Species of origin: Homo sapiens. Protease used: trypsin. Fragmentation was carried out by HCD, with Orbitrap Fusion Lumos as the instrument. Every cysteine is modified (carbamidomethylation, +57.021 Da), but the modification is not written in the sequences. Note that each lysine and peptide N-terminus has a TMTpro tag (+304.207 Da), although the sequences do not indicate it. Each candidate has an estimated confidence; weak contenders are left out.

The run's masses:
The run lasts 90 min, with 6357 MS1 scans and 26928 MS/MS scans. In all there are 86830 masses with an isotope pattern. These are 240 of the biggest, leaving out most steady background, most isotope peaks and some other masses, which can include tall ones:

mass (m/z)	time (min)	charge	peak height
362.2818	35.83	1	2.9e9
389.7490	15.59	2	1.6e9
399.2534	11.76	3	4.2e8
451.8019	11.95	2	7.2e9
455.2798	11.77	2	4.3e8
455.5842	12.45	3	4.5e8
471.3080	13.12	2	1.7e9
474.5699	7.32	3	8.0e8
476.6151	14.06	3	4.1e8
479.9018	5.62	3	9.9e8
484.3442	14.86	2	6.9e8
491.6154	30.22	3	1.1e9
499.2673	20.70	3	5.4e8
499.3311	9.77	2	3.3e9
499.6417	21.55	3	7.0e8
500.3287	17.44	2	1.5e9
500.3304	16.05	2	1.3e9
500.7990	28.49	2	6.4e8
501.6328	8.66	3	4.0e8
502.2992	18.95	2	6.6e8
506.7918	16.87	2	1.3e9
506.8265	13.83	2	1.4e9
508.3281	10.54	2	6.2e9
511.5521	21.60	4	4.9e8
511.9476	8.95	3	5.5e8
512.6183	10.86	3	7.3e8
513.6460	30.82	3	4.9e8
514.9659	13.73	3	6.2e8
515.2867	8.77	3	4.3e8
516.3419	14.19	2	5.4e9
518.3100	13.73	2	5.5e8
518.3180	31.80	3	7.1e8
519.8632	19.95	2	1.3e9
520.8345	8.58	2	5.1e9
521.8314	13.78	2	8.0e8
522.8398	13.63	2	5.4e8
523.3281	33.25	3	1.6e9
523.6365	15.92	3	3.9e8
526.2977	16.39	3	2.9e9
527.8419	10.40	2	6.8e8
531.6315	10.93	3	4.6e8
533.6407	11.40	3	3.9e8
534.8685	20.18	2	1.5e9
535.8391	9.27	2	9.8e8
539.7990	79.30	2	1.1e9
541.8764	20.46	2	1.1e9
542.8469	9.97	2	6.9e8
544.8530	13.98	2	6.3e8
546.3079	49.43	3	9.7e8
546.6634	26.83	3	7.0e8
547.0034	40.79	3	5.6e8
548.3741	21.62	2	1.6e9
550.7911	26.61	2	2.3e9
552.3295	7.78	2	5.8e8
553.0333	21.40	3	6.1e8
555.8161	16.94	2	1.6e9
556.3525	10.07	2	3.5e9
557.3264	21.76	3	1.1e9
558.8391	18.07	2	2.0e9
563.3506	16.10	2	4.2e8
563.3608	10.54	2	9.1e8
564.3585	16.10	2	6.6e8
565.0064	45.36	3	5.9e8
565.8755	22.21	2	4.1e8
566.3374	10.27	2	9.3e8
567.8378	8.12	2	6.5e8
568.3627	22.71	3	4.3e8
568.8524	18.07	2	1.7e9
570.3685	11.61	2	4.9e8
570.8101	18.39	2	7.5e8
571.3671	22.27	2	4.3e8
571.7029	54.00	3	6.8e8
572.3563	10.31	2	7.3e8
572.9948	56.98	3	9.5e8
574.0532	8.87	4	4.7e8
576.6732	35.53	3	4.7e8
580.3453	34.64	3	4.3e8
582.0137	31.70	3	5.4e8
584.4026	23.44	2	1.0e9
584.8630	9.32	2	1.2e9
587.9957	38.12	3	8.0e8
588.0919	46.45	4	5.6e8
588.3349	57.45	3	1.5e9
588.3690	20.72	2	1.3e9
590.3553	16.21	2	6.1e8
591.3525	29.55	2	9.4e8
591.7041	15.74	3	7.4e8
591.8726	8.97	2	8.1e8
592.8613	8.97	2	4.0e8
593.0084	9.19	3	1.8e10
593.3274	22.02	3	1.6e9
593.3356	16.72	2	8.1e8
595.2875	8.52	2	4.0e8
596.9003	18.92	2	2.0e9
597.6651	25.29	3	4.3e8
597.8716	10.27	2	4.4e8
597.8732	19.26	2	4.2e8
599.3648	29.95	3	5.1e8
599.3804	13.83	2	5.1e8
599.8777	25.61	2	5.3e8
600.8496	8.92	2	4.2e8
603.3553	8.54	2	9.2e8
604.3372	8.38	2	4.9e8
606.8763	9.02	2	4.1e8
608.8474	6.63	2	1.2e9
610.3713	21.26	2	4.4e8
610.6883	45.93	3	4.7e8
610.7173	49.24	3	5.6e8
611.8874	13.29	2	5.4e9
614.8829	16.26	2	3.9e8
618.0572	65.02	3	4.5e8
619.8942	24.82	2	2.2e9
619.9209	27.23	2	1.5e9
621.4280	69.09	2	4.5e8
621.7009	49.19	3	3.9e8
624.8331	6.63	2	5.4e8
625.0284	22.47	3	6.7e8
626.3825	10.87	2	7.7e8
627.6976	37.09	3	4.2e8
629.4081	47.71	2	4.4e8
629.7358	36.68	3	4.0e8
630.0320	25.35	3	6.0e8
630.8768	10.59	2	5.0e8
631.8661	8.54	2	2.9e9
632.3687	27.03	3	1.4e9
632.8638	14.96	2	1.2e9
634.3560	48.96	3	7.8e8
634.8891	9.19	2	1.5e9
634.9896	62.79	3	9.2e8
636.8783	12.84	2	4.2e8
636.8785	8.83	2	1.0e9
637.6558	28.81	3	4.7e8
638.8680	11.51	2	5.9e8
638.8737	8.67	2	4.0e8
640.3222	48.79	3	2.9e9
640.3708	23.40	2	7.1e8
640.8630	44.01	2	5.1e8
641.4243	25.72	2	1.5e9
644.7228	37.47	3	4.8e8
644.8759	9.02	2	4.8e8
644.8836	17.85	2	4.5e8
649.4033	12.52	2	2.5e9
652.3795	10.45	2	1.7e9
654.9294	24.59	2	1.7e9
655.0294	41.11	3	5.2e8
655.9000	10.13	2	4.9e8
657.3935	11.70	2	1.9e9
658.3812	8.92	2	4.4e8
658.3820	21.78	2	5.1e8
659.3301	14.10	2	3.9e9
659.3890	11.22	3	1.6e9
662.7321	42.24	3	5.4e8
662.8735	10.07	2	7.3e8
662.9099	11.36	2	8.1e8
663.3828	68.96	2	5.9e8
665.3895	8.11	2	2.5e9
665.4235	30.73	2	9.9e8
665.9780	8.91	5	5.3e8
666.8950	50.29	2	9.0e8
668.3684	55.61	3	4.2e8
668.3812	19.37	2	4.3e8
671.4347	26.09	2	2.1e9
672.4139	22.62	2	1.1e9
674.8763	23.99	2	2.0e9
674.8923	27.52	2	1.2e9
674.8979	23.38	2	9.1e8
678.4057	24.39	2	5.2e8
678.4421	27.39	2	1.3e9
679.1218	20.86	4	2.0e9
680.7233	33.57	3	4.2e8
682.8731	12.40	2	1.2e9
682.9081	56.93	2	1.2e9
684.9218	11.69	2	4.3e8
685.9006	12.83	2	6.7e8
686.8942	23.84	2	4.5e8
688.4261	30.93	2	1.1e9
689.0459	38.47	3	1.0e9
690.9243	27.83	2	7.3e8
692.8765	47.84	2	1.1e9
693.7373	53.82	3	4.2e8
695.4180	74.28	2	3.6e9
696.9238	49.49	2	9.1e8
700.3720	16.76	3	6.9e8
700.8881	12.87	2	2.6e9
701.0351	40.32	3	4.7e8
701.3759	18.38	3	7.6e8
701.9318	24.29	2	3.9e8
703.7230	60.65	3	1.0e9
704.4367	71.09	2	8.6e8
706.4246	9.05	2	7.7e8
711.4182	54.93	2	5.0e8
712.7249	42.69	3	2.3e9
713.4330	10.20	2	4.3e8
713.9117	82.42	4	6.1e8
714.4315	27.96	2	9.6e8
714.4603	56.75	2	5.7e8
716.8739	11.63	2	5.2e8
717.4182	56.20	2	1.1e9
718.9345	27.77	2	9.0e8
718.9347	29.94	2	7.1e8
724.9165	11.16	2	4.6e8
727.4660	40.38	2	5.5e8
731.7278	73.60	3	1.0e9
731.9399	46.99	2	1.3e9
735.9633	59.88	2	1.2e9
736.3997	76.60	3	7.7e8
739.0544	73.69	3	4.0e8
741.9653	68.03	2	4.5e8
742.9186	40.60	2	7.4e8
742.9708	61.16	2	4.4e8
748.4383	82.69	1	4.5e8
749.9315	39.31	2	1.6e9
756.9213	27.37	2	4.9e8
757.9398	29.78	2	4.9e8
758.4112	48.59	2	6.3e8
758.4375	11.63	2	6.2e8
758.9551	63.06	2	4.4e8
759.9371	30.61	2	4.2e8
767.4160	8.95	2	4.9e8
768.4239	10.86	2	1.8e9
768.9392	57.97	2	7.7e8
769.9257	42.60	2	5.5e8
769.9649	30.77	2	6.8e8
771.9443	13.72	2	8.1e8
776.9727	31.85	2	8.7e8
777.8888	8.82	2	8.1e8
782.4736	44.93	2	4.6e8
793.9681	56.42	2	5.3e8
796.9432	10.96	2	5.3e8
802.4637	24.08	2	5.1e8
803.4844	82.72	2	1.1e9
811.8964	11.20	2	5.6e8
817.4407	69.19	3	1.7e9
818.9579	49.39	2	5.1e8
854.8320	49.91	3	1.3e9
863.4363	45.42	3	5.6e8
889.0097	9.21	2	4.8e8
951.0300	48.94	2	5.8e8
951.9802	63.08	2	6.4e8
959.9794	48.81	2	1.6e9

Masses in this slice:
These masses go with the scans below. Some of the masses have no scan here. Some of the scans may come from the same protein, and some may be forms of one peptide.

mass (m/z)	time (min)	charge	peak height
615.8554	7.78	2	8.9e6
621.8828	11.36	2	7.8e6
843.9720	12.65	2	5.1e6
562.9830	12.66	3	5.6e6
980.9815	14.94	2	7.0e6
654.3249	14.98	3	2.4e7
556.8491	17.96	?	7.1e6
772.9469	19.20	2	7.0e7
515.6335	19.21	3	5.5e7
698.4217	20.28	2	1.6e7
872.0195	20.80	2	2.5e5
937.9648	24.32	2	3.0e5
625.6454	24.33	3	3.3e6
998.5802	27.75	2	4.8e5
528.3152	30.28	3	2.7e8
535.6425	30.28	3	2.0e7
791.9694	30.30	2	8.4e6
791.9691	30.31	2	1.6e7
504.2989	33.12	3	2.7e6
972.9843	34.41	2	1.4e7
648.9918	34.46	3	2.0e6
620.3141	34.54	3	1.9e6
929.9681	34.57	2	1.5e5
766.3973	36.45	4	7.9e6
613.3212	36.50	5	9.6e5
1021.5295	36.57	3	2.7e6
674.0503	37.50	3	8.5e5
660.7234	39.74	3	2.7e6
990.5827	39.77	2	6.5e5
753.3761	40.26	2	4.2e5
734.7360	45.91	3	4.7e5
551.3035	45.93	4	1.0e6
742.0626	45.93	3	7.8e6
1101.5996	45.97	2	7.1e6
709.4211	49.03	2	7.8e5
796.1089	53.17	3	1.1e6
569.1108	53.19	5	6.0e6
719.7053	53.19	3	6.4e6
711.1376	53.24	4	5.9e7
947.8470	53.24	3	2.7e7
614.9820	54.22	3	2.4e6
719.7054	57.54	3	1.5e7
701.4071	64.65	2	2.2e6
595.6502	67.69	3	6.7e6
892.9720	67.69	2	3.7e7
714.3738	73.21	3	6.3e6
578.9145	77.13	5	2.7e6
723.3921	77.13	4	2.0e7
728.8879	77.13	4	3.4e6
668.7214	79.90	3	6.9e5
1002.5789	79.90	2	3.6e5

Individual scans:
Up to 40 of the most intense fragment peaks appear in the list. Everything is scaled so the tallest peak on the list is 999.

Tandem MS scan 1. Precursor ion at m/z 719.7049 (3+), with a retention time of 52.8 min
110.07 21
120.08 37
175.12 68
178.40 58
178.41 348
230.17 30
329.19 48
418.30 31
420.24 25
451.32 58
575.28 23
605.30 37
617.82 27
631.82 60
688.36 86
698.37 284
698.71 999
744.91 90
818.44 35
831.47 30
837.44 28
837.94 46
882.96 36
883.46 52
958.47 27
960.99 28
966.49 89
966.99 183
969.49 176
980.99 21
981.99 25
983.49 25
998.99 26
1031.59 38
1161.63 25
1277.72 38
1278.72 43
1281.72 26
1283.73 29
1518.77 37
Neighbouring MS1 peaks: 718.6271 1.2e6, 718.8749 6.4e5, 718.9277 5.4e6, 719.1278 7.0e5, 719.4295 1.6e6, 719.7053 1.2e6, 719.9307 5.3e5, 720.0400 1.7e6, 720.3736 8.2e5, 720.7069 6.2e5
Peak labels: 175.12 -> y1 +R, 420.24 -> b1 +D, 575.28 -> b7++, 631.82 -> b8++ +L, 688.36 -> b9++ +L, 744.91 -> b10++ +L, 818.44 -> b11++ +F, 882.96 -> b12++ +E, 329.19 -> y3-CH4SO, 605.30 -> y5-CH4SO, 831.47 -> y7-CH4SO, 1031.59 -> y9-CH4SO, 983.49 -> b14-NH3++, 698.37 -> parent-CH4SO+++, 120.08 -> immonium F, 883.46 -> b12++ M+1
Leading candidate: DRPMEESLLLFEAM(+15.99)R
How sure: good, 90%

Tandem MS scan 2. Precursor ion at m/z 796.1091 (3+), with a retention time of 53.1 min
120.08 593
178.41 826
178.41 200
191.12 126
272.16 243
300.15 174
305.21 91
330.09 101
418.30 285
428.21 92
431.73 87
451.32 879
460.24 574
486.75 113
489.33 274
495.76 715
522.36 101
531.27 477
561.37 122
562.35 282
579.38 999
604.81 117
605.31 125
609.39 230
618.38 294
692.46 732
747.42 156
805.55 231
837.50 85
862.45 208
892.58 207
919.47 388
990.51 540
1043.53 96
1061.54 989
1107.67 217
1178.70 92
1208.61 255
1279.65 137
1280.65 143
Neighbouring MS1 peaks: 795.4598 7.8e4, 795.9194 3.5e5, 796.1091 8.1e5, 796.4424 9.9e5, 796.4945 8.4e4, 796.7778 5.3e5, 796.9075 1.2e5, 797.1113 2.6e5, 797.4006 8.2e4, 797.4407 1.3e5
Peak labels: 451.32 -> y1 +K, 579.38 -> y2 +Q, 692.46 -> y3 +I, 805.55 -> y4 +L, 892.58 -> y5 +S, 1107.67 -> y8 +GGT, 1178.70 -> y9 +A, 418.30 -> b1 +I, 489.33 -> b2 +A, 618.38 -> b3 +E, 747.42 -> b4 +E, 862.45 -> b5 +N(+0.98), 919.47 -> b6 +G, 990.51 -> b7 +A, 1061.54 -> b8 +A, 1208.61 -> b9 +F, 1279.65 -> b10 +A, 561.37 -> y2-H2O, 562.35 -> y2-NH3, 1043.53 -> b8-H2O, 120.08 -> immonium F, 305.21 -> whole tag, 1280.65 -> b10 M+1
Leading candidate: IAEEN(+0.98)GAAFAGGTSLIQK
How sure: firm, 99%

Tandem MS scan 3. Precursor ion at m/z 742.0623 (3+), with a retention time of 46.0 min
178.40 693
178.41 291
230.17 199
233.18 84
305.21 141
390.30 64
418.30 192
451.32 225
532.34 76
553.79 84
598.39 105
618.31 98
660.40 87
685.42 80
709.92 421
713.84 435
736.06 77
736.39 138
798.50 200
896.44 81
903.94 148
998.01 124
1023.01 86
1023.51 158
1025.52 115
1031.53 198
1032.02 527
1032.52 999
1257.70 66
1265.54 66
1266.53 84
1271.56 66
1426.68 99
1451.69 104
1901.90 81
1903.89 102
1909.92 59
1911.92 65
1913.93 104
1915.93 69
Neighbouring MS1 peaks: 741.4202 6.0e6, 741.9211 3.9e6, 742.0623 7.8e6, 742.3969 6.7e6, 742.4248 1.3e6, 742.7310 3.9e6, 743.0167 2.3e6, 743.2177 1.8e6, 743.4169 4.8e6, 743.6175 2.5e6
Peak labels: 451.32 -> y1 +K, 598.39 -> y2 +F, 685.42 -> y3 +S, 798.50 -> y4 +L, 618.31 -> y8++, 1451.69 -> y10 +SE, 903.94 -> y13++ +NQL, 418.30 -> b1 +I, 532.34 -> b2 +N, 660.40 -> b3 +Q, 1426.68 -> b10, 390.30 -> a1, 736.06 -> parent-H2O+++, 736.39 -> parent-NH3+++, 305.21 -> whole tag
Leading candidate: INQLSEENGDLSFK with a sodium ion in place of a proton (+21.982 Da) (unlocalised)
How sure: good, 90%

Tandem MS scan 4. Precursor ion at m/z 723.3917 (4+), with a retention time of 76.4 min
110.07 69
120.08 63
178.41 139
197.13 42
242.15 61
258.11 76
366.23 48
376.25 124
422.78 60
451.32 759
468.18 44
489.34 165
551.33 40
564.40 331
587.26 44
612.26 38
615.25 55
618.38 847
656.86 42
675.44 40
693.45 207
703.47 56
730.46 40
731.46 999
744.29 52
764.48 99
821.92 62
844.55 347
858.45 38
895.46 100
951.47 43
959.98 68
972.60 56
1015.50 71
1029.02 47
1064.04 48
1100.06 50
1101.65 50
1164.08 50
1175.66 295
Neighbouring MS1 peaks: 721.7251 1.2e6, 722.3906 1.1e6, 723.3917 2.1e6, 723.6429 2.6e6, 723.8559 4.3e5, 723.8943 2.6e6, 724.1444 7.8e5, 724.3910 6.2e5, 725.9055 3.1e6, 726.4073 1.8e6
Peak labels: 451.32 -> y1 +K, 564.40 -> y2 +I, 693.45 -> y3 +E, 764.48 -> y4 +A, 1175.66 -> y8, 656.86 -> y9++ +H, 821.92 -> y12++ +SDQ, 895.46 -> y13++ +F, 959.98 -> y14++ +E, 376.25 -> b1 +A, 489.34 -> b2 +I, 618.38 -> b3 +E, 731.46 -> b4 +L, 844.55 -> b5 +L, 972.60 -> b6 +Q, 1101.65 -> b7 +E, 858.45 -> b12++, 1064.04 -> b16++, 1164.08 -> b18++ +AE, 675.44 -> y3-H2O, 951.47 -> y14-NH3++, 1015.50 -> y15-NH3++, 703.47 -> a4, 242.15 -> int(LQ), 258.11 -> int(QE), 468.18 -> int(SDQH), 612.26 -> int(PENAAE), 110.07 -> immonium H, 120.08 -> immonium F
Leading candidate: AIELLQEFSDQHPENAAEIK
How sure: firm, 99%

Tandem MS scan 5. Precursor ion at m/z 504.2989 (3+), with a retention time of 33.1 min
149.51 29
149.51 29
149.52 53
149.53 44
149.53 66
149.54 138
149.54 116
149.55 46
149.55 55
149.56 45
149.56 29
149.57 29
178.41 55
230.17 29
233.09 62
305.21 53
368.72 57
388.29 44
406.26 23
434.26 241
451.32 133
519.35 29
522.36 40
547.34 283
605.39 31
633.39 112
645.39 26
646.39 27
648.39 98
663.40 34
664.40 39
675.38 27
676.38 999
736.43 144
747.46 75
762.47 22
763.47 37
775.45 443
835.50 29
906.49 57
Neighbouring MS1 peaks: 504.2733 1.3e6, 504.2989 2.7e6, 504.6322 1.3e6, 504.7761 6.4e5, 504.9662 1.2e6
Peak labels: 451.32 -> y1 +K, 522.36 -> y2 +A, 605.39 -> y3 +T(-18.01), 736.43 -> y4 +M, 368.72 -> y4++, 835.50 -> y5 +V, 434.26 -> b1 +E, 547.34 -> b2 +L, 676.38 -> b3 +E, 775.45 -> b4 +V, 906.49 -> b5 +M, 406.26 -> a1, 519.35 -> a2, 648.39 -> a3, 747.46 -> a4, 305.21 -> whole tag
Leading candidate: ELEVMT(-18.01)AK
How sure: good, 90%

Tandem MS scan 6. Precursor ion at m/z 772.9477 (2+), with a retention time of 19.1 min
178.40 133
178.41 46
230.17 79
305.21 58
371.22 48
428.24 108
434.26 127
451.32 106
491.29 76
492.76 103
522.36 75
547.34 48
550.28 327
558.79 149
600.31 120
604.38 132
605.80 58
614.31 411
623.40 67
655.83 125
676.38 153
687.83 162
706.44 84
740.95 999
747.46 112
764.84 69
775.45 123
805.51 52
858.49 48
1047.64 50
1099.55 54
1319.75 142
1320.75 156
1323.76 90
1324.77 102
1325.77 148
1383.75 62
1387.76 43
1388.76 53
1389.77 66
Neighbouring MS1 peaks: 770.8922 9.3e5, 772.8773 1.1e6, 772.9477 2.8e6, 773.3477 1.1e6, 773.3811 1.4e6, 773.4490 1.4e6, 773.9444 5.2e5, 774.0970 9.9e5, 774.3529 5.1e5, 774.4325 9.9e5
Compared with scan 5, this peptide measures about 34.01 Da heavier. Recurring here: scan 5's b1, b2, b3, b4, y1 and y2.
Peak labels: 451.32 -> y1 +K, 522.36 -> y2 +A, 623.40 -> y3 +T, 434.26 -> b1 +E, 547.34 -> b2 +L, 676.38 -> b3 +E, 775.45 -> b4 +V, 706.44 -> y4-CH4SO, 805.51 -> y5-CH4SO, 1047.64 -> y7-CH4SO, 858.49 -> b5-CH4SO, 747.46 -> a4, 740.95 -> parent-CH4SO++, 305.21 -> whole tag
Leading candidate: ELEVM(+15.99)TAK
How sure: good, 90%

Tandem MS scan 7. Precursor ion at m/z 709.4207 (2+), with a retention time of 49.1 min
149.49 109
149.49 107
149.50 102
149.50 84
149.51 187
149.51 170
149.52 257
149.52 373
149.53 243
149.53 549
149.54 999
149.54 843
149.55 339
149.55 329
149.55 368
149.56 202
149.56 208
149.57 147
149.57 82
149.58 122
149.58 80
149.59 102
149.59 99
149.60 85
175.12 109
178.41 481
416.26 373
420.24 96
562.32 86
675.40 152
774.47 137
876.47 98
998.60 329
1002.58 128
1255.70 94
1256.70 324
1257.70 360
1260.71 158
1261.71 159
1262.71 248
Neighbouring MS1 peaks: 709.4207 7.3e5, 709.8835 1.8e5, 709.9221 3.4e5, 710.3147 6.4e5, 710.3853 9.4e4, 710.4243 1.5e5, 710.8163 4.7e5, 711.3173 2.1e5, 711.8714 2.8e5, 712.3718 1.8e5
Peak labels: 175.12 -> y1 +R, 416.26 -> y3 +QL, 998.60 -> y9, 420.24 -> b1 +D, 562.32 -> b3 +AA, 675.40 -> b4 +L, 774.47 -> b5 +V, 1002.58 -> b7 +LD
Leading candidate: DAALVLDQLR
How sure: good, 90%

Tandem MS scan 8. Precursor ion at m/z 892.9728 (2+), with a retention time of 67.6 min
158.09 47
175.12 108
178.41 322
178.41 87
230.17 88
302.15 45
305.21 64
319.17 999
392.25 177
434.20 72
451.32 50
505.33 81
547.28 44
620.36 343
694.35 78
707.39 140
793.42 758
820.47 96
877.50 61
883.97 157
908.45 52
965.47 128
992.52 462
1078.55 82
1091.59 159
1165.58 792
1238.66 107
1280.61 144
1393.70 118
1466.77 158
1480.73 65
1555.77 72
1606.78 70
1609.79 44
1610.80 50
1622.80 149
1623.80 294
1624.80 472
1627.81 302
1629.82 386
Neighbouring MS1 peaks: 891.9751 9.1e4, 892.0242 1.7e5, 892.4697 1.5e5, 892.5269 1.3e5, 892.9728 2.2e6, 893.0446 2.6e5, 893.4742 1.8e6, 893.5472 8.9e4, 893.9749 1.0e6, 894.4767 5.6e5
Peak labels: 175.12 -> y1 +R, 319.17 -> y3 +SG, 434.20 -> y4 +D, 547.28 -> y5 +L, 694.35 -> y6 +F, 793.42 -> y7 +V, 908.45 -> y8 +D, 965.47 -> y9 +G, 1078.55 -> y10 +L, 1165.58 -> y11 +S, 1280.61 -> y12 +D, 1393.70 -> y13 +L, 392.25 -> b1 +S, 505.33 -> b2 +L, 620.36 -> b3 +D, 707.39 -> b4 +S, 820.47 -> b5 +L, 877.50 -> b6 +G, 992.52 -> b7 +D, 1091.59 -> b8 +V, 1238.66 -> b9 +F, 1466.77 -> b11 +LD, 158.09 -> y1-NH3, 302.15 -> y3-NH3, 883.97 -> parent-H2O++, 305.21 -> whole tag
Leading candidate: SLDSLGDVFLDSGR
How sure: firm, 99%

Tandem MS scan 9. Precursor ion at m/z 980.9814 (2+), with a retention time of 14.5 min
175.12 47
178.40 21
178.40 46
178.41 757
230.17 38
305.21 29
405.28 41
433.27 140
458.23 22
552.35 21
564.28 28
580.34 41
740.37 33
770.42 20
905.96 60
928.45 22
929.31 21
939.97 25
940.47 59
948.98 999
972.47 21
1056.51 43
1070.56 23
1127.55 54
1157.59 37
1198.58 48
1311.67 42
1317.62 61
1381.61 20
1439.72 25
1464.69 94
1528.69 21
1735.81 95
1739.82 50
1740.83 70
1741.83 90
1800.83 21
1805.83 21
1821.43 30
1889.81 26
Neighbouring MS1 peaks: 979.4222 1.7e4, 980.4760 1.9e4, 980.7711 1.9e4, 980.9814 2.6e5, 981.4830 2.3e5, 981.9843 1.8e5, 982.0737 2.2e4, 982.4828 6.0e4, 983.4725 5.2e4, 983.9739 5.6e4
Peak labels: 175.12 -> y1 +R, 1381.61 -> y12, 1528.69 -> y13 +F, 433.27 -> b1 +Q, 580.34 -> b2 +F, 740.37 -> b3 +C, 928.45 -> b5 +ST, 1056.51 -> b6 +Q, 1127.55 -> b7 +A, 1198.58 -> b8 +A, 1311.67 -> b9 +L, 1439.72 -> b10 +Q, 458.23 -> y4-CH4SO, 770.42 -> y7-CH4SO, 1070.56 -> y10-CH4SO, 1157.59 -> y11-CH4SO, 1317.62 -> y12-CH4SO, 1464.69 -> y13-CH4SO, 405.28 -> a1, 552.35 -> a2, 948.98 -> parent-CH4SO++, 972.47 -> parent-NH3++, 305.21 -> whole tag
Leading candidate: QFCSTQAALQAM(+15.99)ER
How sure: firm, 99%

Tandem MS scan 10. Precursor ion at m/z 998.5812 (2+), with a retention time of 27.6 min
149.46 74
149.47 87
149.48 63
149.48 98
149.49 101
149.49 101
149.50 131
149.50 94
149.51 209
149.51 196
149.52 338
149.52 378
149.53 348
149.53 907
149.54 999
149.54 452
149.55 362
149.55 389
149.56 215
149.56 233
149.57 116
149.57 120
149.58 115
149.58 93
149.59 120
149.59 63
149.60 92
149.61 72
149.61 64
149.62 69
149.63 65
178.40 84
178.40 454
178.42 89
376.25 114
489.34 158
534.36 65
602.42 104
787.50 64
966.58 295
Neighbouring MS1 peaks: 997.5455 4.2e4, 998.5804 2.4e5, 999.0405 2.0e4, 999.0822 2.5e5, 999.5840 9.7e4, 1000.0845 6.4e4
Peak labels: none made
Leading candidate: unknown

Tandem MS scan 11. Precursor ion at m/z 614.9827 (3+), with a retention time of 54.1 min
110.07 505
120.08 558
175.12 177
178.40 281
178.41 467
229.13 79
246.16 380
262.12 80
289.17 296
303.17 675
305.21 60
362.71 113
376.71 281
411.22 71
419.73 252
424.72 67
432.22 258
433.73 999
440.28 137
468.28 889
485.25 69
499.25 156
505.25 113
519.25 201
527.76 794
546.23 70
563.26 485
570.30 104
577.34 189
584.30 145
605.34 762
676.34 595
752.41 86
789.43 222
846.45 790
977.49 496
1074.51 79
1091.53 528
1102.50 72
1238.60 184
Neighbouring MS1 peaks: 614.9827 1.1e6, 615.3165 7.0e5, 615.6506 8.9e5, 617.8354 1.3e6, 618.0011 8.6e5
Peak labels: 175.12 -> y1 +R, 246.16 -> y2 +A, 432.22 -> y4 +GE, 563.26 -> y5 +M, 676.34 -> y6 +L, 789.43 -> y7 +L, 846.45 -> y8 +G, 977.49 -> y9 +M, 1091.53 -> y10 +N, 1238.60 -> y11 +F, 468.28 -> b1 +Y, 605.34 -> b2 +H, 303.17 -> b2++, 752.41 -> b3 +F, 376.71 -> b3++, 433.73 -> b4++ +N, 499.25 -> b5++ +M, 527.76 -> b6++ +G, 584.30 -> b7++ +L, 229.13 -> y2-NH3, 546.23 -> y5-NH3, 1074.51 -> y10-NH3, 424.72 -> b4-H2O++, 519.25 -> b6-NH3++, 440.28 -> a1, 577.34 -> a2, 262.12 -> int(FN), 110.07 -> immonium H, 120.08 -> immonium F, 305.21 -> whole tag
Leading candidate: YHFNMGLLMGEAR
How sure: firm, 99%

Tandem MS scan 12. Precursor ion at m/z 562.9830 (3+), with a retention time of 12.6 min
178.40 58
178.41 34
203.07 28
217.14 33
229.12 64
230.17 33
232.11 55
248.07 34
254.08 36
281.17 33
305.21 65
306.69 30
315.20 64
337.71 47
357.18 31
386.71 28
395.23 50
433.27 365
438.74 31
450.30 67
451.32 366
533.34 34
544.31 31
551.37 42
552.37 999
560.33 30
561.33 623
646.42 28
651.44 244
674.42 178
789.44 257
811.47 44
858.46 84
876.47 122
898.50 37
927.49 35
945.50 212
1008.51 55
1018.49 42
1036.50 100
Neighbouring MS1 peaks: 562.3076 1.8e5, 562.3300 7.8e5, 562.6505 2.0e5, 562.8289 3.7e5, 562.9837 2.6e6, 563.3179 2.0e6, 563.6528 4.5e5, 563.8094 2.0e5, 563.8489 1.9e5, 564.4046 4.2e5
Peak labels: 451.32 -> y1 +K, 552.37 -> y2 +T, 651.44 -> y3 +V, 811.47 -> y4 +C, 898.50 -> y5 +S, 433.27 -> b1 +Q, 561.33 -> b2 +Q, 674.42 -> b3 +L, 789.44 -> b4 +D, 876.47 -> b5 +S, 1036.50 -> b6 +C, 544.31 -> b2-NH3, 858.46 -> b5-H2O, 1018.49 -> b6-H2O, 533.34 -> a2, 646.42 -> a3, 1008.51 -> a6, 203.07 -> int(DS), 229.12 -> int(LD), 248.07 -> int(SC), 357.18 -> int(QLD), 305.21 -> whole tag
Leading candidate: QQLDSCVTK
How sure: firm, 99%

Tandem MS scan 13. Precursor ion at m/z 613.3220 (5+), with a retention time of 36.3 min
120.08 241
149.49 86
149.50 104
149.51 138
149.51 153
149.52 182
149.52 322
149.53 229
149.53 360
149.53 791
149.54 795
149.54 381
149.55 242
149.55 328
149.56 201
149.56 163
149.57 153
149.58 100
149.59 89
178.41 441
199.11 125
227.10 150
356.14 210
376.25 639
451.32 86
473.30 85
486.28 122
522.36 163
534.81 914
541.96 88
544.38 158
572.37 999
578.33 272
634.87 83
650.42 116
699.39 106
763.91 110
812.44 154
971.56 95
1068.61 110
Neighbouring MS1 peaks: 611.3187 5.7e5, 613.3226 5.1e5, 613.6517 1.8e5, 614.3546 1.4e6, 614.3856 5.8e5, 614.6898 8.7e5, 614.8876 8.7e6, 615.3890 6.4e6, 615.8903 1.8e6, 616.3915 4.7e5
Peak labels: 451.32 -> y1 +K, 522.36 -> y2 +A, 650.42 -> y3 +Q, 971.56 -> y6 +PSH, 486.28 -> y6++, 1068.61 -> y7 +P, 534.81 -> y7++, 578.33 -> y8++ +S, 634.87 -> y9++ +L, 699.39 -> y10++ +E, 763.91 -> y11++ +E, 812.44 -> y12++ +P, 541.96 -> y12+++, 376.25 -> b1 +A, 473.30 -> b2 +P, 572.37 -> b3 +V, 544.38 -> a3, 199.11 -> int(PE-CO), 227.10 -> int(PE), 356.14 -> int(PEE), 120.08 -> immonium F
Leading candidate: APVPSTCSSTFPEELSPPSHQAK
How sure: firm, 99%

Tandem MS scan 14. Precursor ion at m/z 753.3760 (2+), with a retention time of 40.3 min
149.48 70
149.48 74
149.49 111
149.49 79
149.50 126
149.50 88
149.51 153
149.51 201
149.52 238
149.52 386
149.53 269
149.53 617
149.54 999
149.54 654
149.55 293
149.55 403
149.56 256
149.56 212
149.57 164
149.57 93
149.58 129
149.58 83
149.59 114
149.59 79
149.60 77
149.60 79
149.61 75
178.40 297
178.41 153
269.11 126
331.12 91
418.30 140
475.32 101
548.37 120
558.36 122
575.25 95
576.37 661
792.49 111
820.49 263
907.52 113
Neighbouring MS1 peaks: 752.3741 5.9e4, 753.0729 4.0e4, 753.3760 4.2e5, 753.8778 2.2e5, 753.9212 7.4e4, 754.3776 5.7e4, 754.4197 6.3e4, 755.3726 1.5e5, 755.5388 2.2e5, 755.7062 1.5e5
Peak labels: 269.11 -> y2 +SY, 418.30 -> b1 +L, 475.32 -> b2 +G, 576.37 -> b3 +T, 820.49 -> b5 +PF, 907.52 -> b6 +S, 558.36 -> b3-H2O, 548.37 -> a3, 792.49 -> a5
Leading candidate: LGTPFSQDSSY
How sure: firm, 99%

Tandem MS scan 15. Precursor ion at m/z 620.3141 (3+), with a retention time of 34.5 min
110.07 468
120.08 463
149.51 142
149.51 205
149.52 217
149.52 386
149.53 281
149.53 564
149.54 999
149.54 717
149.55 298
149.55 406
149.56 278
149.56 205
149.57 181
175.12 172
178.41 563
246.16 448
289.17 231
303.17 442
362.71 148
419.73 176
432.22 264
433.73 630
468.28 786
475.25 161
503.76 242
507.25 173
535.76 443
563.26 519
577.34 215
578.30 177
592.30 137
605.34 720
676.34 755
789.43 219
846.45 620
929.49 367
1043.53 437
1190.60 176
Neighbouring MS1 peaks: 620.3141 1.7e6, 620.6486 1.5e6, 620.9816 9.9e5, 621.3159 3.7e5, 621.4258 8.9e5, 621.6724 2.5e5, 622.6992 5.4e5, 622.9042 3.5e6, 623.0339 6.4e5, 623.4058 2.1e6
Compared with scan 11, this peptide measures about 15.99 Da heavier. Shared peaks include scan 11's b4++, y1, y2, y4, y5, y6, y7 and y8. Shifted by that mass, divided by the ion's charge: that scan's b5++ to 507.25, b6++ to 535.76, b7++ to 592.30.
Peak labels: 175.12 -> y1 +R, 246.16 -> y2 +A, 432.22 -> y4 +GE, 563.26 -> y5 +M, 676.34 -> y6 +L, 789.43 -> y7 +L, 846.45 -> y8 +G, 468.28 -> b1 +Y, 605.34 -> b2 +H, 303.17 -> b2++, 433.73 -> b4++ +FN, 507.25 -> b5++ +M(+15.99), 535.76 -> b6++ +G, 592.30 -> b7++ +L, 929.49 -> y9-CH4SO, 1043.53 -> y10-CH4SO, 1190.60 -> y11-CH4SO, 577.34 -> a2, 110.07 -> immonium H, 120.08 -> immonium F
Leading candidate: YHFNM(+15.99)GLLMGEAR
How sure: firm, 99%

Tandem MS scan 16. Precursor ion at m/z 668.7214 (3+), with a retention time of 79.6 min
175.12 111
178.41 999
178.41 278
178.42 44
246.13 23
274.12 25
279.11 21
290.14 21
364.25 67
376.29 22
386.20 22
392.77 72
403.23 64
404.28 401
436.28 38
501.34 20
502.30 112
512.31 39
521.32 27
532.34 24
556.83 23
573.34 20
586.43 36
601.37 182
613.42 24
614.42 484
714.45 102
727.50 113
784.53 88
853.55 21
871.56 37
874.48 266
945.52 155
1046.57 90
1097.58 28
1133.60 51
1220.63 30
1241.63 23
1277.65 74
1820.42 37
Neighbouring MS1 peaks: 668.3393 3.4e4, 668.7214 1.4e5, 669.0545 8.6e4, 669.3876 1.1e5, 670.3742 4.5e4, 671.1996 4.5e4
Peak labels: 175.12 -> y1 +R, 290.14 -> y2 +D, 403.23 -> y3 +L, 502.30 -> y4 +V, 601.37 -> y5 +V, 714.45 -> y6 +I, 874.48 -> y7 +C, 945.52 -> y8 +A, 1046.57 -> y9 +T, 1133.60 -> y10 +S, 1220.63 -> y11 +S, 1277.65 -> y12 +G, 404.28 -> b1 +V, 501.34 -> b2 +P, 614.42 -> b3 +L, 727.50 -> b4 +L, 784.53 -> b5 +G, 871.56 -> b6 +S, 386.20 -> y3-NH3, 853.55 -> b6-H2O, 376.29 -> a1, 586.43 -> a3, 246.13 -> int(CI-CO), 274.12 -> int(CI)
Leading candidate: VPLLGSSTACIVVLDR
How sure: firm, 99%

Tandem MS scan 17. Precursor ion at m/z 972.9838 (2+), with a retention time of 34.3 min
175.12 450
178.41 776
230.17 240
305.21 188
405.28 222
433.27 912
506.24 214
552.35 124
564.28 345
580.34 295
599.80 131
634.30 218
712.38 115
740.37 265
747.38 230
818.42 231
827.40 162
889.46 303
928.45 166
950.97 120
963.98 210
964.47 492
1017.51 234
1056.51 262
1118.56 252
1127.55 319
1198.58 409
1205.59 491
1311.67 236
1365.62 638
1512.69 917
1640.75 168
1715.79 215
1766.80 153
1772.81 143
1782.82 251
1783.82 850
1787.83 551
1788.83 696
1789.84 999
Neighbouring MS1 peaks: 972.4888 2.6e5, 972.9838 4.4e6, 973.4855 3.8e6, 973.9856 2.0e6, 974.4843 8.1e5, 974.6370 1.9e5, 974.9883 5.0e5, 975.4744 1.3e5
Relative to scan 9, this peptide measures about 16.00 Da lighter. The peaks in common include that scan's b2, b3, b5, b6, b7, b8, b9 and y1. Shifted by that mass: that scan's y12 to 1365.62, y13 to 1512.69.
Peak labels: 175.12 -> y1 +R, 506.24 -> y4 +AME, 634.30 -> y5 +Q, 747.38 -> y6 +L, 818.42 -> y7 +A, 889.46 -> y8 +A, 1017.51 -> y9 +Q, 1118.56 -> y10 +T, 1205.59 -> y11 +S, 1365.62 -> y12 +C, 1512.69 -> y13 +F, 433.27 -> b1 +Q, 580.34 -> b2 +F, 740.37 -> b3 +C, 827.40 -> b4 +S, 928.45 -> b5 +T, 1056.51 -> b6 +Q, 1127.55 -> b7 +A, 1198.58 -> b8 +A, 1311.67 -> b9 +L, 405.28 -> a1, 552.35 -> a2, 712.38 -> a3, 963.98 -> parent-H2O++, 964.47 -> parent-NH3++, 305.21 -> whole tag
Leading candidate: QFCSTQAALQAMER
How sure: firm, 99%

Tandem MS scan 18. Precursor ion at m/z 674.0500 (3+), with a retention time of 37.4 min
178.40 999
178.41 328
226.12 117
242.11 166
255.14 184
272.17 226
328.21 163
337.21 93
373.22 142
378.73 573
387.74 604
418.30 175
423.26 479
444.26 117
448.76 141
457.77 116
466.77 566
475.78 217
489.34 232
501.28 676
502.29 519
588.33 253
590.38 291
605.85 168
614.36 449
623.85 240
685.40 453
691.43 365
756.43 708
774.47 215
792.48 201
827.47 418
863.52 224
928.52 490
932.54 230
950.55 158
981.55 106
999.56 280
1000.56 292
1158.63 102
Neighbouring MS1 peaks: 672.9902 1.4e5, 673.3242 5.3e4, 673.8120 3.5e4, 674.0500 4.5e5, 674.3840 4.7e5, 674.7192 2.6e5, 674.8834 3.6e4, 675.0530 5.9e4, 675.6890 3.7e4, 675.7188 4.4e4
Peak labels: 272.17 -> y2 +PR, 373.22 -> y3 +T, 444.26 -> y4 +A, 501.28 -> y5 +G, 614.36 -> y6 +I, 685.40 -> y7 +A, 756.43 -> y8 +A, 827.47 -> y9 +A, 928.52 -> y10 +T, 999.56 -> y11 +A, 418.30 -> b1 +I, 489.34 -> b2 +A, 590.38 -> b3 +T, 691.43 -> b4 +T, 792.48 -> b5 +T, 863.52 -> b6 +A, 950.55 -> b7 +S, 255.14 -> y2-NH3, 981.55 -> y11-H2O, 774.47 -> b5-H2O, 932.54 -> b7-H2O, 1000.56 -> y11 M+1
Leading candidate: IATTTASAATAAAIGATPR
How sure: firm, 99%

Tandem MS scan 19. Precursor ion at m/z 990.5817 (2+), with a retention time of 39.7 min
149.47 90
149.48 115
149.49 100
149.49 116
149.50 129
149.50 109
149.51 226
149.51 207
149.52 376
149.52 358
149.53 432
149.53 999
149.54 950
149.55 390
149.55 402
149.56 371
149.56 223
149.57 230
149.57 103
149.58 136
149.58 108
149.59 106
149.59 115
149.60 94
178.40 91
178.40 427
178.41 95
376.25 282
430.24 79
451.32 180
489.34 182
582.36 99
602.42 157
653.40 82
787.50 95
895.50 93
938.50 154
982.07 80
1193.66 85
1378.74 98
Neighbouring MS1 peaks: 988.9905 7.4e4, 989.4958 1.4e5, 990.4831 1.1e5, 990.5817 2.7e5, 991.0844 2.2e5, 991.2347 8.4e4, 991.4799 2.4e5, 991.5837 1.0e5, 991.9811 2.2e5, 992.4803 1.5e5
Peak labels: 451.32 -> y1 +K, 582.36 -> y2 +M, 653.40 -> y3 +A, 895.50 -> y5 +NQ, 1193.66 -> y8 +GQL, 1378.74 -> y10 +GQ, 376.25 -> b1 +A, 489.34 -> b2 +L, 602.42 -> b3 +I, 787.50 -> b5 +GQ, 982.07 -> parent-NH3++
Leading candidate: ALIGQGQLNQAMK
How sure: firm, 99%

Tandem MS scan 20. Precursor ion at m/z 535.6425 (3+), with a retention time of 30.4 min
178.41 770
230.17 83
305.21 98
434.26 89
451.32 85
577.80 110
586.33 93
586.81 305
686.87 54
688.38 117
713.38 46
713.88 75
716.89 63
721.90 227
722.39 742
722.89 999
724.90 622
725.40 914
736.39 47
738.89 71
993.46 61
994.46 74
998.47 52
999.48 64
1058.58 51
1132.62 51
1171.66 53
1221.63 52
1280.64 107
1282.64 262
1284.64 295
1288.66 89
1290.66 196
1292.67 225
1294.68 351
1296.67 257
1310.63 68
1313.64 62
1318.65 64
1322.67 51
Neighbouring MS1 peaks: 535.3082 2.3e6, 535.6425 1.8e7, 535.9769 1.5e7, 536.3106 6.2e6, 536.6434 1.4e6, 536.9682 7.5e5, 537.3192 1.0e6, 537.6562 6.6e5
Peak labels: none made
Leading candidate: no confident match

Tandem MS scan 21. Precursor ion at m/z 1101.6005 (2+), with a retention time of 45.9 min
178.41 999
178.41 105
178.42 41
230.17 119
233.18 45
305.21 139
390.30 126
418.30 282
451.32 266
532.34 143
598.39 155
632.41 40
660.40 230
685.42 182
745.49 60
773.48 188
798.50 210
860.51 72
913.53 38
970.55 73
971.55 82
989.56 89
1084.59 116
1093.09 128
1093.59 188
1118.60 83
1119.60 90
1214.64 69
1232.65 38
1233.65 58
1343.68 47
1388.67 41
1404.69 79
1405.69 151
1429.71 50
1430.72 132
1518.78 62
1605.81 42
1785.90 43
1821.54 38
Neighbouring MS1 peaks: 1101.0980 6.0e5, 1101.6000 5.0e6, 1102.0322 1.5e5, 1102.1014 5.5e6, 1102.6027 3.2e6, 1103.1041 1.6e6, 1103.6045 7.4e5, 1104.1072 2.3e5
Against scan 3, the neutral mass is about 21.98 Da lighter. The peaks in common include that scan's b1, b2, b3, y1, y2, y3 and y4. Moved by the same mass: scan 3's b10 to 1404.69, y10 to 1429.71.
Peak labels: 451.32 -> y1 +K, 598.39 -> y2 +F, 685.42 -> y3 +S, 798.50 -> y4 +L, 913.53 -> y5 +D, 970.55 -> y6 +G, 1084.59 -> y7 +N, 1429.71 -> y10 +SEE, 418.30 -> b1 +I, 532.34 -> b2 +N, 660.40 -> b3 +Q, 773.48 -> b4 +L, 860.51 -> b5 +S, 989.56 -> b6 +E, 1118.60 -> b7 +E, 1232.65 -> b8 +N, 1404.69 -> b10 +GD, 971.55 -> b6-H2O, 1214.64 -> b8-H2O, 390.30 -> a1, 632.41 -> a3, 745.49 -> a4, 1093.09 -> parent-NH3++, 305.21 -> whole tag, 1093.59 -> parent-NH3++ M+1, 1119.60 -> b7 M+1, 1233.65 -> b8 M+1
Leading candidate: INQLSEENGDLSFK
How sure: firm, 99%

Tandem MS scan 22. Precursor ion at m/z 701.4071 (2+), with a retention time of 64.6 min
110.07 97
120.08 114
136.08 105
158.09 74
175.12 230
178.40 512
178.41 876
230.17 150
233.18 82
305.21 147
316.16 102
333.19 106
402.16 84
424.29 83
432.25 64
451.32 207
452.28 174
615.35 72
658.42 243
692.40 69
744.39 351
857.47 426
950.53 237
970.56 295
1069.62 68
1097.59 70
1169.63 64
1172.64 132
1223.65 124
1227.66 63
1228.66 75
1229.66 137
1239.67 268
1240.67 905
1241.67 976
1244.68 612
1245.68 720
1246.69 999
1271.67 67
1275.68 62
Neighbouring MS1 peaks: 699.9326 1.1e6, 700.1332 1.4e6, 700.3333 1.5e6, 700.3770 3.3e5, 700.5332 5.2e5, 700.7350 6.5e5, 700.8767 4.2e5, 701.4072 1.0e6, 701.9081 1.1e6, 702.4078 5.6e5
Peak labels: 175.12 -> y1 +R, 333.19 -> y3 +TG, 432.25 -> y4 +V, 658.42 -> y6 +LL, 950.53 -> y8 +YE, 452.28 -> b1 +F, 615.35 -> b2 +Y, 744.39 -> b3 +E, 857.47 -> b4 +L, 970.56 -> b5 +L, 1069.62 -> b6 +V, 158.09 -> y1-NH3, 316.16 -> y3-NH3, 424.29 -> a1, 692.40 -> parent-H2O++, 120.08 -> immonium F, 136.08 -> immonium Y, 305.21 -> whole tag
Leading candidate: FYELLVTGR
How sure: firm, 99%

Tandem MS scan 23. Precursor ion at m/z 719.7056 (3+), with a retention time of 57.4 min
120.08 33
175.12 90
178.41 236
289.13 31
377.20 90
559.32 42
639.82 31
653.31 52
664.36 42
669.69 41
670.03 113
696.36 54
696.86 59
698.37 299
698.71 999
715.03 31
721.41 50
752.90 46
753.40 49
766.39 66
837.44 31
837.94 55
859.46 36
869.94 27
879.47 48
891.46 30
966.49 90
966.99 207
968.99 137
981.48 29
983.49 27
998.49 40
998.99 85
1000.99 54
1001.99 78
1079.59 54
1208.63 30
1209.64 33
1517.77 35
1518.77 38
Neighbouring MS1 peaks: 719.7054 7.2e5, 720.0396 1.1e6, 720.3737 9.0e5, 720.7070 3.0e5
Peak labels: 175.12 -> y1 +R, 377.20 -> y3 +AM, 653.31 -> y5 +FE, 766.39 -> y6 +L, 879.47 -> y7 +L, 1079.59 -> y9 +SL, 1208.63 -> y10 +E, 639.82 -> b8++, 696.36 -> b9++ +L, 752.90 -> b10++ +L, 289.13 -> y2-NH3, 1517.77 -> y13-CH4SO, 559.32 -> b2-NH3, 983.49 -> b14-NH3++, 698.37 -> parent-CH4SO+++, 120.08 -> immonium F, 696.86 -> b9++ M+1, 753.40 -> b10++ M+1, 1209.64 -> y10 M+1, 1518.77 -> y13-CH4SO M+1
Leading candidate: DRPM(+15.99)EESLLLFEAMR
How sure: firm, 99%

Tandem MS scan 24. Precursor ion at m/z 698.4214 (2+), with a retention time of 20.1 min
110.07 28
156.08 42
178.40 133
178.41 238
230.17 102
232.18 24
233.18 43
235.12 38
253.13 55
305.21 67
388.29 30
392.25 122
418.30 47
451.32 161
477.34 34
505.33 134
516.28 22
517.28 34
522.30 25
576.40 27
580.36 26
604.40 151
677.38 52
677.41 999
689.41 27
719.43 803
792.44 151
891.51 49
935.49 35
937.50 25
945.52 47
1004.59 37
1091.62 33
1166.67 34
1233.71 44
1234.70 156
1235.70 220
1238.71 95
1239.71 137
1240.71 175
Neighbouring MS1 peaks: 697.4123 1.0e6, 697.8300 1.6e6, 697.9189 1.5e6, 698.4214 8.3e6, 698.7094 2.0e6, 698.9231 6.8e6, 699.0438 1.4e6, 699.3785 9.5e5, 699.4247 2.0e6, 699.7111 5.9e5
Peak labels: 451.32 -> y1 +K, 580.36 -> y2 +E, 677.41 -> y3 +P, 792.44 -> y4 +D, 891.51 -> y5 +V, 1004.59 -> y6 +L, 392.25 -> b1 +S, 505.33 -> b2 +L, 604.40 -> b3 +V, 719.43 -> b4 +D, 945.52 -> b6 +PE, 477.34 -> a2, 576.40 -> a3, 689.41 -> parent-H2O++, 305.21 -> whole tag
Leading candidate: SLVDPEK
How sure: firm, 99%

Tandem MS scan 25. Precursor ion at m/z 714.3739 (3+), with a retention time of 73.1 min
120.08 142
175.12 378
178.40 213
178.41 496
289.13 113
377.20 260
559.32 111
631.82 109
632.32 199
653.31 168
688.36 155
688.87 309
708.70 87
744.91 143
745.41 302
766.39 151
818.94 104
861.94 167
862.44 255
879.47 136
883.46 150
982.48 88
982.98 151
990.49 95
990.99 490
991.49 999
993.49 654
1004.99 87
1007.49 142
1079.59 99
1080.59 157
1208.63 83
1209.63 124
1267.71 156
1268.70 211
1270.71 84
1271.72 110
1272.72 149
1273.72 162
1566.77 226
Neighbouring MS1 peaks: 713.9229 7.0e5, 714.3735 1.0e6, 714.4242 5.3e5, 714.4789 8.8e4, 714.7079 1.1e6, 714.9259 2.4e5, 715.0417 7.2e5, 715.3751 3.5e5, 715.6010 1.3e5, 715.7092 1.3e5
Relative to scan 1, this peptide measures about 15.99 Da lighter. The peaks in common include scan 1's b8++, b9++, b10++ and y1.
Peak labels: 175.12 -> y1 +R, 377.20 -> y3 +AM, 653.31 -> y5 +FE, 766.39 -> y6 +L, 879.47 -> y7 +L, 1079.59 -> y9 +SL, 1208.63 -> y10 +E, 631.82 -> b8++, 688.36 -> b9++ +L, 744.91 -> b10++ +L, 289.13 -> y2-NH3, 862.44 -> y7-NH3, 559.32 -> b2-NH3, 708.70 -> parent-NH3+++, 120.08 -> immonium F, 1209.63 -> y10 M+1
Leading candidate: DRPMEESLLLFEAMR
How sure: firm, 99%

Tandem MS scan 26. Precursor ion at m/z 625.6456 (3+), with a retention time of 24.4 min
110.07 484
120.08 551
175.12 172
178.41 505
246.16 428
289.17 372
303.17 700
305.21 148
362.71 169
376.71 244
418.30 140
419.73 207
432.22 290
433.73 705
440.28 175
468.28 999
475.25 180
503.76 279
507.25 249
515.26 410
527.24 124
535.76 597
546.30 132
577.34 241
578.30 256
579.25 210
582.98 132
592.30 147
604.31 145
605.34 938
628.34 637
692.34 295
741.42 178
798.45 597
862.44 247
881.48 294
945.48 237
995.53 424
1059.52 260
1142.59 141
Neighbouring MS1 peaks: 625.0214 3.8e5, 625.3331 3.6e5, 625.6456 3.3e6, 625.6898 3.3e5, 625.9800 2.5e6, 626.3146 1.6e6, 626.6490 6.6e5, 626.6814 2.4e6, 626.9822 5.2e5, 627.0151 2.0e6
Against scan 15, this peptide measures about 15.99 Da heavier. Shared peaks include that scan's b2++, b4++, b5++, b6++, b7++, y1, y2 and y4. Shifted by that mass: that scan's y5 to 579.25, y6 to 692.34, y8 to 862.44.
Peak labels: 175.12 -> y1 +R, 246.16 -> y2 +A, 432.22 -> y4 +GE, 579.25 -> y5 +M(+15.99), 692.34 -> y6 +L, 862.44 -> y8 +GL, 468.28 -> b1 +Y, 605.34 -> b2 +H, 303.17 -> b2++, 376.71 -> b3++ +F, 433.73 -> b4++ +N, 507.25 -> b5++ +M(+15.99), 535.76 -> b6++ +G, 592.30 -> b7++ +L, 515.26 -> y5-CH4SO, 628.34 -> y6-CH4SO, 741.42 -> y7-CH4SO, 798.45 -> y8-CH4SO, 945.48 -> y9-CH4SO, 1059.52 -> y10-CH4SO, 527.24 -> b6-NH3++, 440.28 -> a1, 577.34 -> a2, 604.31 -> parent-CH4SO+++, 110.07 -> immonium H, 120.08 -> immonium F, 305.21 -> whole tag
Leading candidate: YHFNM(+15.99)GLLM(+15.99)GEAR
How sure: firm, 99%

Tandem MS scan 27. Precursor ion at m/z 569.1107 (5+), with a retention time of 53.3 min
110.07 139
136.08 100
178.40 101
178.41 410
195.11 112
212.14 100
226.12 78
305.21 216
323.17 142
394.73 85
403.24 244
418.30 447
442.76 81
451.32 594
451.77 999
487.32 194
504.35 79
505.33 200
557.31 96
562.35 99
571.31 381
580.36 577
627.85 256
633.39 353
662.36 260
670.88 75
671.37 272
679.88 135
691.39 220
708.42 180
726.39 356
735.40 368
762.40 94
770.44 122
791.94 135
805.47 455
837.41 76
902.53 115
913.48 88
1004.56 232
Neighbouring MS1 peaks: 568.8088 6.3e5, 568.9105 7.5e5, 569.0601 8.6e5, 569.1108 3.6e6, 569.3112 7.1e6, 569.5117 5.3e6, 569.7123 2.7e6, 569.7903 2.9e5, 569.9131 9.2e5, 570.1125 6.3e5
Peak labels: 451.32 -> y1 +K, 580.36 -> y2 +E, 708.42 -> y3 +Q, 805.47 -> y4 +P, 403.24 -> y4++, 902.53 -> y5 +P, 451.77 -> y5++, 418.30 -> b1 +L, 505.33 -> b2 +S, 633.39 -> b3 +Q, 1004.56 -> b6 +LEE, 571.31 -> b7++ +H, 627.85 -> b8++ +L, 671.37 -> b9++ +S, 735.40 -> b10++ +Q, 791.94 -> b11++ +L, 913.48 -> b13++ +QD, 562.35 -> y2-H2O, 691.39 -> y3-NH3, 394.73 -> y4-NH3++, 442.76 -> y5-H2O++, 487.32 -> b2-H2O, 662.36 -> b9-H2O++, 726.39 -> b10-H2O++, 195.11 -> int(PP), 226.12 -> int(PQ), 323.17 -> int(PPQ), 110.07 -> immonium H, 305.21 -> whole tag
Leading candidate: LSQLEEHLSQLQDNPPQEK
How sure: firm, 99%

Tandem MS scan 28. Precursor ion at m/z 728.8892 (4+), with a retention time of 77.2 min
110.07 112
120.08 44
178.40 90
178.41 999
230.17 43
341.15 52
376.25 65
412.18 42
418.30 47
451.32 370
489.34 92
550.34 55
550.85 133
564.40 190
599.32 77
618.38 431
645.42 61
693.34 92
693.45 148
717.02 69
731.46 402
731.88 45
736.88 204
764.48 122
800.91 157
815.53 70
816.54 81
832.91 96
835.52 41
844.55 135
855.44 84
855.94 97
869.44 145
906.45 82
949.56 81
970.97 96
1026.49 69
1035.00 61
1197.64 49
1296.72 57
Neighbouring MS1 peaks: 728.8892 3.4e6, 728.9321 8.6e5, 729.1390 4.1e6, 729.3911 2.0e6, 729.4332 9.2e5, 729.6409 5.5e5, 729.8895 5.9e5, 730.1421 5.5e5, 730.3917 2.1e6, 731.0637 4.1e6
Peak labels: none made
Leading candidate: unidentified

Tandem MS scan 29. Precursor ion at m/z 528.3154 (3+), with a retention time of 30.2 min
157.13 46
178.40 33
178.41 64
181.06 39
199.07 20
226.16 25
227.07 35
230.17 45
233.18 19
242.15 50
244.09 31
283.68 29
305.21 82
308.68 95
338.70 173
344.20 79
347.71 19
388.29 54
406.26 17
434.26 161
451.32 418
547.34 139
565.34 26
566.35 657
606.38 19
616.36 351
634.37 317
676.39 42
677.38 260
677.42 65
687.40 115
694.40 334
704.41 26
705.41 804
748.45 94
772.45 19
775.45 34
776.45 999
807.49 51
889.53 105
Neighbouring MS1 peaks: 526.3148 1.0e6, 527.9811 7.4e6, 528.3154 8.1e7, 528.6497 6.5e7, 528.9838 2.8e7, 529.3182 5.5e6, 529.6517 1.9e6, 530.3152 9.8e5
Peak labels: 451.32 -> y1 +K, 226.16 -> y1++, 566.35 -> y2 +D, 283.68 -> y2++, 694.40 -> y3 +Q, 347.71 -> y3++, 807.49 -> y4 +L, 434.26 -> b1 +E, 547.34 -> b2 +L, 634.37 -> b3 +S, 705.41 -> b4 +A, 776.45 -> b5 +A, 889.53 -> b6 +L, 676.39 -> y3-H2O, 677.38 -> y3-NH3, 338.70 -> y3-H2O++, 616.36 -> b3-H2O, 687.40 -> b4-H2O, 406.26 -> a1, 606.38 -> a3, 677.42 -> a4, 748.45 -> a5, 242.15 -> int(LQ), 244.09 -> int(QD), 305.21 -> whole tag
Leading candidate: ELSAALQDK
How sure: firm, 99%

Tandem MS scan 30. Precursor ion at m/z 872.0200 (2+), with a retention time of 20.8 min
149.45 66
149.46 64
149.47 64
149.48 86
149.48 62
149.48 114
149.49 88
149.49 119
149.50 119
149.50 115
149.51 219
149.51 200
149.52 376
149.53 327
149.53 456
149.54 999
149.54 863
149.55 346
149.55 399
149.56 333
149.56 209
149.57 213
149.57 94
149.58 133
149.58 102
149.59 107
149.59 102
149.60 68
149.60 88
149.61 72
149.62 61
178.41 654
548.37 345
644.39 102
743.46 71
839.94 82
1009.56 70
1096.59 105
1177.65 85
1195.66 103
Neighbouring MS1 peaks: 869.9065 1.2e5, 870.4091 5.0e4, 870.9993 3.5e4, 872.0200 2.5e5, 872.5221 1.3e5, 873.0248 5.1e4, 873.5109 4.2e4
Peak labels: 548.37 -> y2 +PK, 644.39 -> b3 +PIE, 743.46 -> b4 +V, 1009.56 -> b6 +EH, 1096.59 -> b7 +S, 1195.66 -> b8 +V, 1177.65 -> b8-H2O
Leading candidate: PIEVEHSVPK
How sure: fair, 80%

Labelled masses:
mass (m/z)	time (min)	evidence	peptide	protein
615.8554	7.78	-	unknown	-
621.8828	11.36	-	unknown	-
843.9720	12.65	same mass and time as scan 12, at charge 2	QQLDSCVTK	FAM136A
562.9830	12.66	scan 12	QQLDSCVTK	FAM136A
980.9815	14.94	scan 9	QFCSTQAALQAM(+15.99)ER	NUMA1
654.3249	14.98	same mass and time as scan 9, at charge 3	QFCSTQAALQAM(+15.99)ER	NUMA1
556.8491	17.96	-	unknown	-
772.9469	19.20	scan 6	ELEVM(+15.99)TAK	NUMA1
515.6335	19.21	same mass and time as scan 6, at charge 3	ELEVM(+15.99)TAK	NUMA1
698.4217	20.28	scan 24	SLVDPEK	SRP72
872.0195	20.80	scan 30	PIEVEHSVPK (uncertain)	IGF2BP3, if the peptide is right
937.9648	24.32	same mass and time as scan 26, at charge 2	YHFNM(+15.99)GLLM(+15.99)GEAR	QARS1
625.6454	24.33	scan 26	YHFNM(+15.99)GLLM(+15.99)GEAR	QARS1
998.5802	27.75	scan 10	unknown	-
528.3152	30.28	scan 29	ELSAALQDK	NUMA1
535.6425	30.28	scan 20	unknown	-
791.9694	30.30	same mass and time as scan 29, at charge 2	ELSAALQDK	NUMA1
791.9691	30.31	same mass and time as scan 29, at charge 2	ELSAALQDK	NUMA1
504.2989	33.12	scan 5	ELEVMT(-18.01)AK	NUMA1
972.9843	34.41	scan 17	QFCSTQAALQAMER	NUMA1
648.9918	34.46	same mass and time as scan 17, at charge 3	QFCSTQAALQAMER	NUMA1
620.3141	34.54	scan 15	YHFNM(+15.99)GLLMGEAR	QARS1
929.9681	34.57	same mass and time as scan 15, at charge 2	YHFNM(+15.99)GLLMGEAR	QARS1
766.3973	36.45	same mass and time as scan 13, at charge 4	APVPSTCSSTFPEELSPPSHQAK	NUMA1
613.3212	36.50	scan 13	APVPSTCSSTFPEELSPPSHQAK	NUMA1
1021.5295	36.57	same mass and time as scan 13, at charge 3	APVPSTCSSTFPEELSPPSHQAK	NUMA1
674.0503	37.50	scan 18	IATTTASAATAAAIGATPR	NUMA1
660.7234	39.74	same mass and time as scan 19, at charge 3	ALIGQGQLNQAMK	SRP72
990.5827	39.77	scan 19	ALIGQGQLNQAMK	SRP72
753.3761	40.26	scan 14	LGTPFSQDSSY	SETD1B
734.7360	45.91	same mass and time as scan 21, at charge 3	INQLSEENGDLSFK	NUMA1
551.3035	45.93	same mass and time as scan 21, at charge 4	INQLSEENGDLSFK	NUMA1
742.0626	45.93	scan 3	INQLSEENGDLSFK, carrying a sodium ion in place of a proton (+21.982 Da) at an undetermined site	NUMA1
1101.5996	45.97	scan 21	INQLSEENGDLSFK	NUMA1
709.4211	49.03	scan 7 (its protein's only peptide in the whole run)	DAALVLDQLR	ANKS3 (rests on one peptide)
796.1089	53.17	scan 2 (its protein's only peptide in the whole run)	IAEEN(+0.98)GAAFAGGTSLIQK	MRPL1 (rests on one peptide)
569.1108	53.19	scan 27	LSQLEEHLSQLQDNPPQEK	NUMA1
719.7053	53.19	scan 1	DRPMEESLLLFEAM(+15.99)R	QARS1
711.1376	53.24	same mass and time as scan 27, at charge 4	LSQLEEHLSQLQDNPPQEK	NUMA1
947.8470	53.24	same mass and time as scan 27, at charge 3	LSQLEEHLSQLQDNPPQEK	NUMA1
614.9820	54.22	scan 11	YHFNMGLLMGEAR	QARS1
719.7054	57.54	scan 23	DRPM(+15.99)EESLLLFEAMR	QARS1
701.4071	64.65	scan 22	FYELLVTGR	SETD1B
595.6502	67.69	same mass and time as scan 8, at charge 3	SLDSLGDVFLDSGR	NUMA1
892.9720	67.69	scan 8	SLDSLGDVFLDSGR	NUMA1
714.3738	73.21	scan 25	DRPMEESLLLFEAMR	QARS1
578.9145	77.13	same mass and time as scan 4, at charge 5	AIELLQEFSDQHPENAAEIK	SRP72
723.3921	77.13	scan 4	AIELLQEFSDQHPENAAEIK	SRP72
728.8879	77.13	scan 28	unknown	-
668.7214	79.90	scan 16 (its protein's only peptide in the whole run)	VPLLGSSTACIVVLDR	PPTC7 (rests on one peptide)
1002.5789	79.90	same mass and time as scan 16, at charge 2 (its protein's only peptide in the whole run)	VPLLGSSTACIVVLDR	PPTC7 (rests on one peptide)

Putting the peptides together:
- Scans 1, 11, 15, 23, 25 and 26: 2 peptides of Glutamine--tRNA ligase (QARS1, P47897). These scans cover residues 142-154 and 377-391 of its 775 residues.
- Scans 3, 5, 6, 8, 9, 13, 17, 18, 21, 27 and 29: 8 peptides of Nuclear mitotic apparatus protein 1 (NUMA1, Q14980). These scans cover residues 154-176, 313-326, 365-373, 387-405, 959-972, 1504-1511, 1789-1802 and 2090-2108 of its 2115 residues.
- Scans 4, 19 and 24: 3 peptides of Signal recognition particle subunit SRP72 (SRP72, O76094). These scans cover residues 185-197, 357-376 and 492-498 of its 671 residues.
- Scans 14 and 22: 2 peptides of Histone-lysine N-methyltransferase SETD1B (SETD1B, Q9UPS6). These scans cover residues 188-196 and 279-289 of its 1966 residues.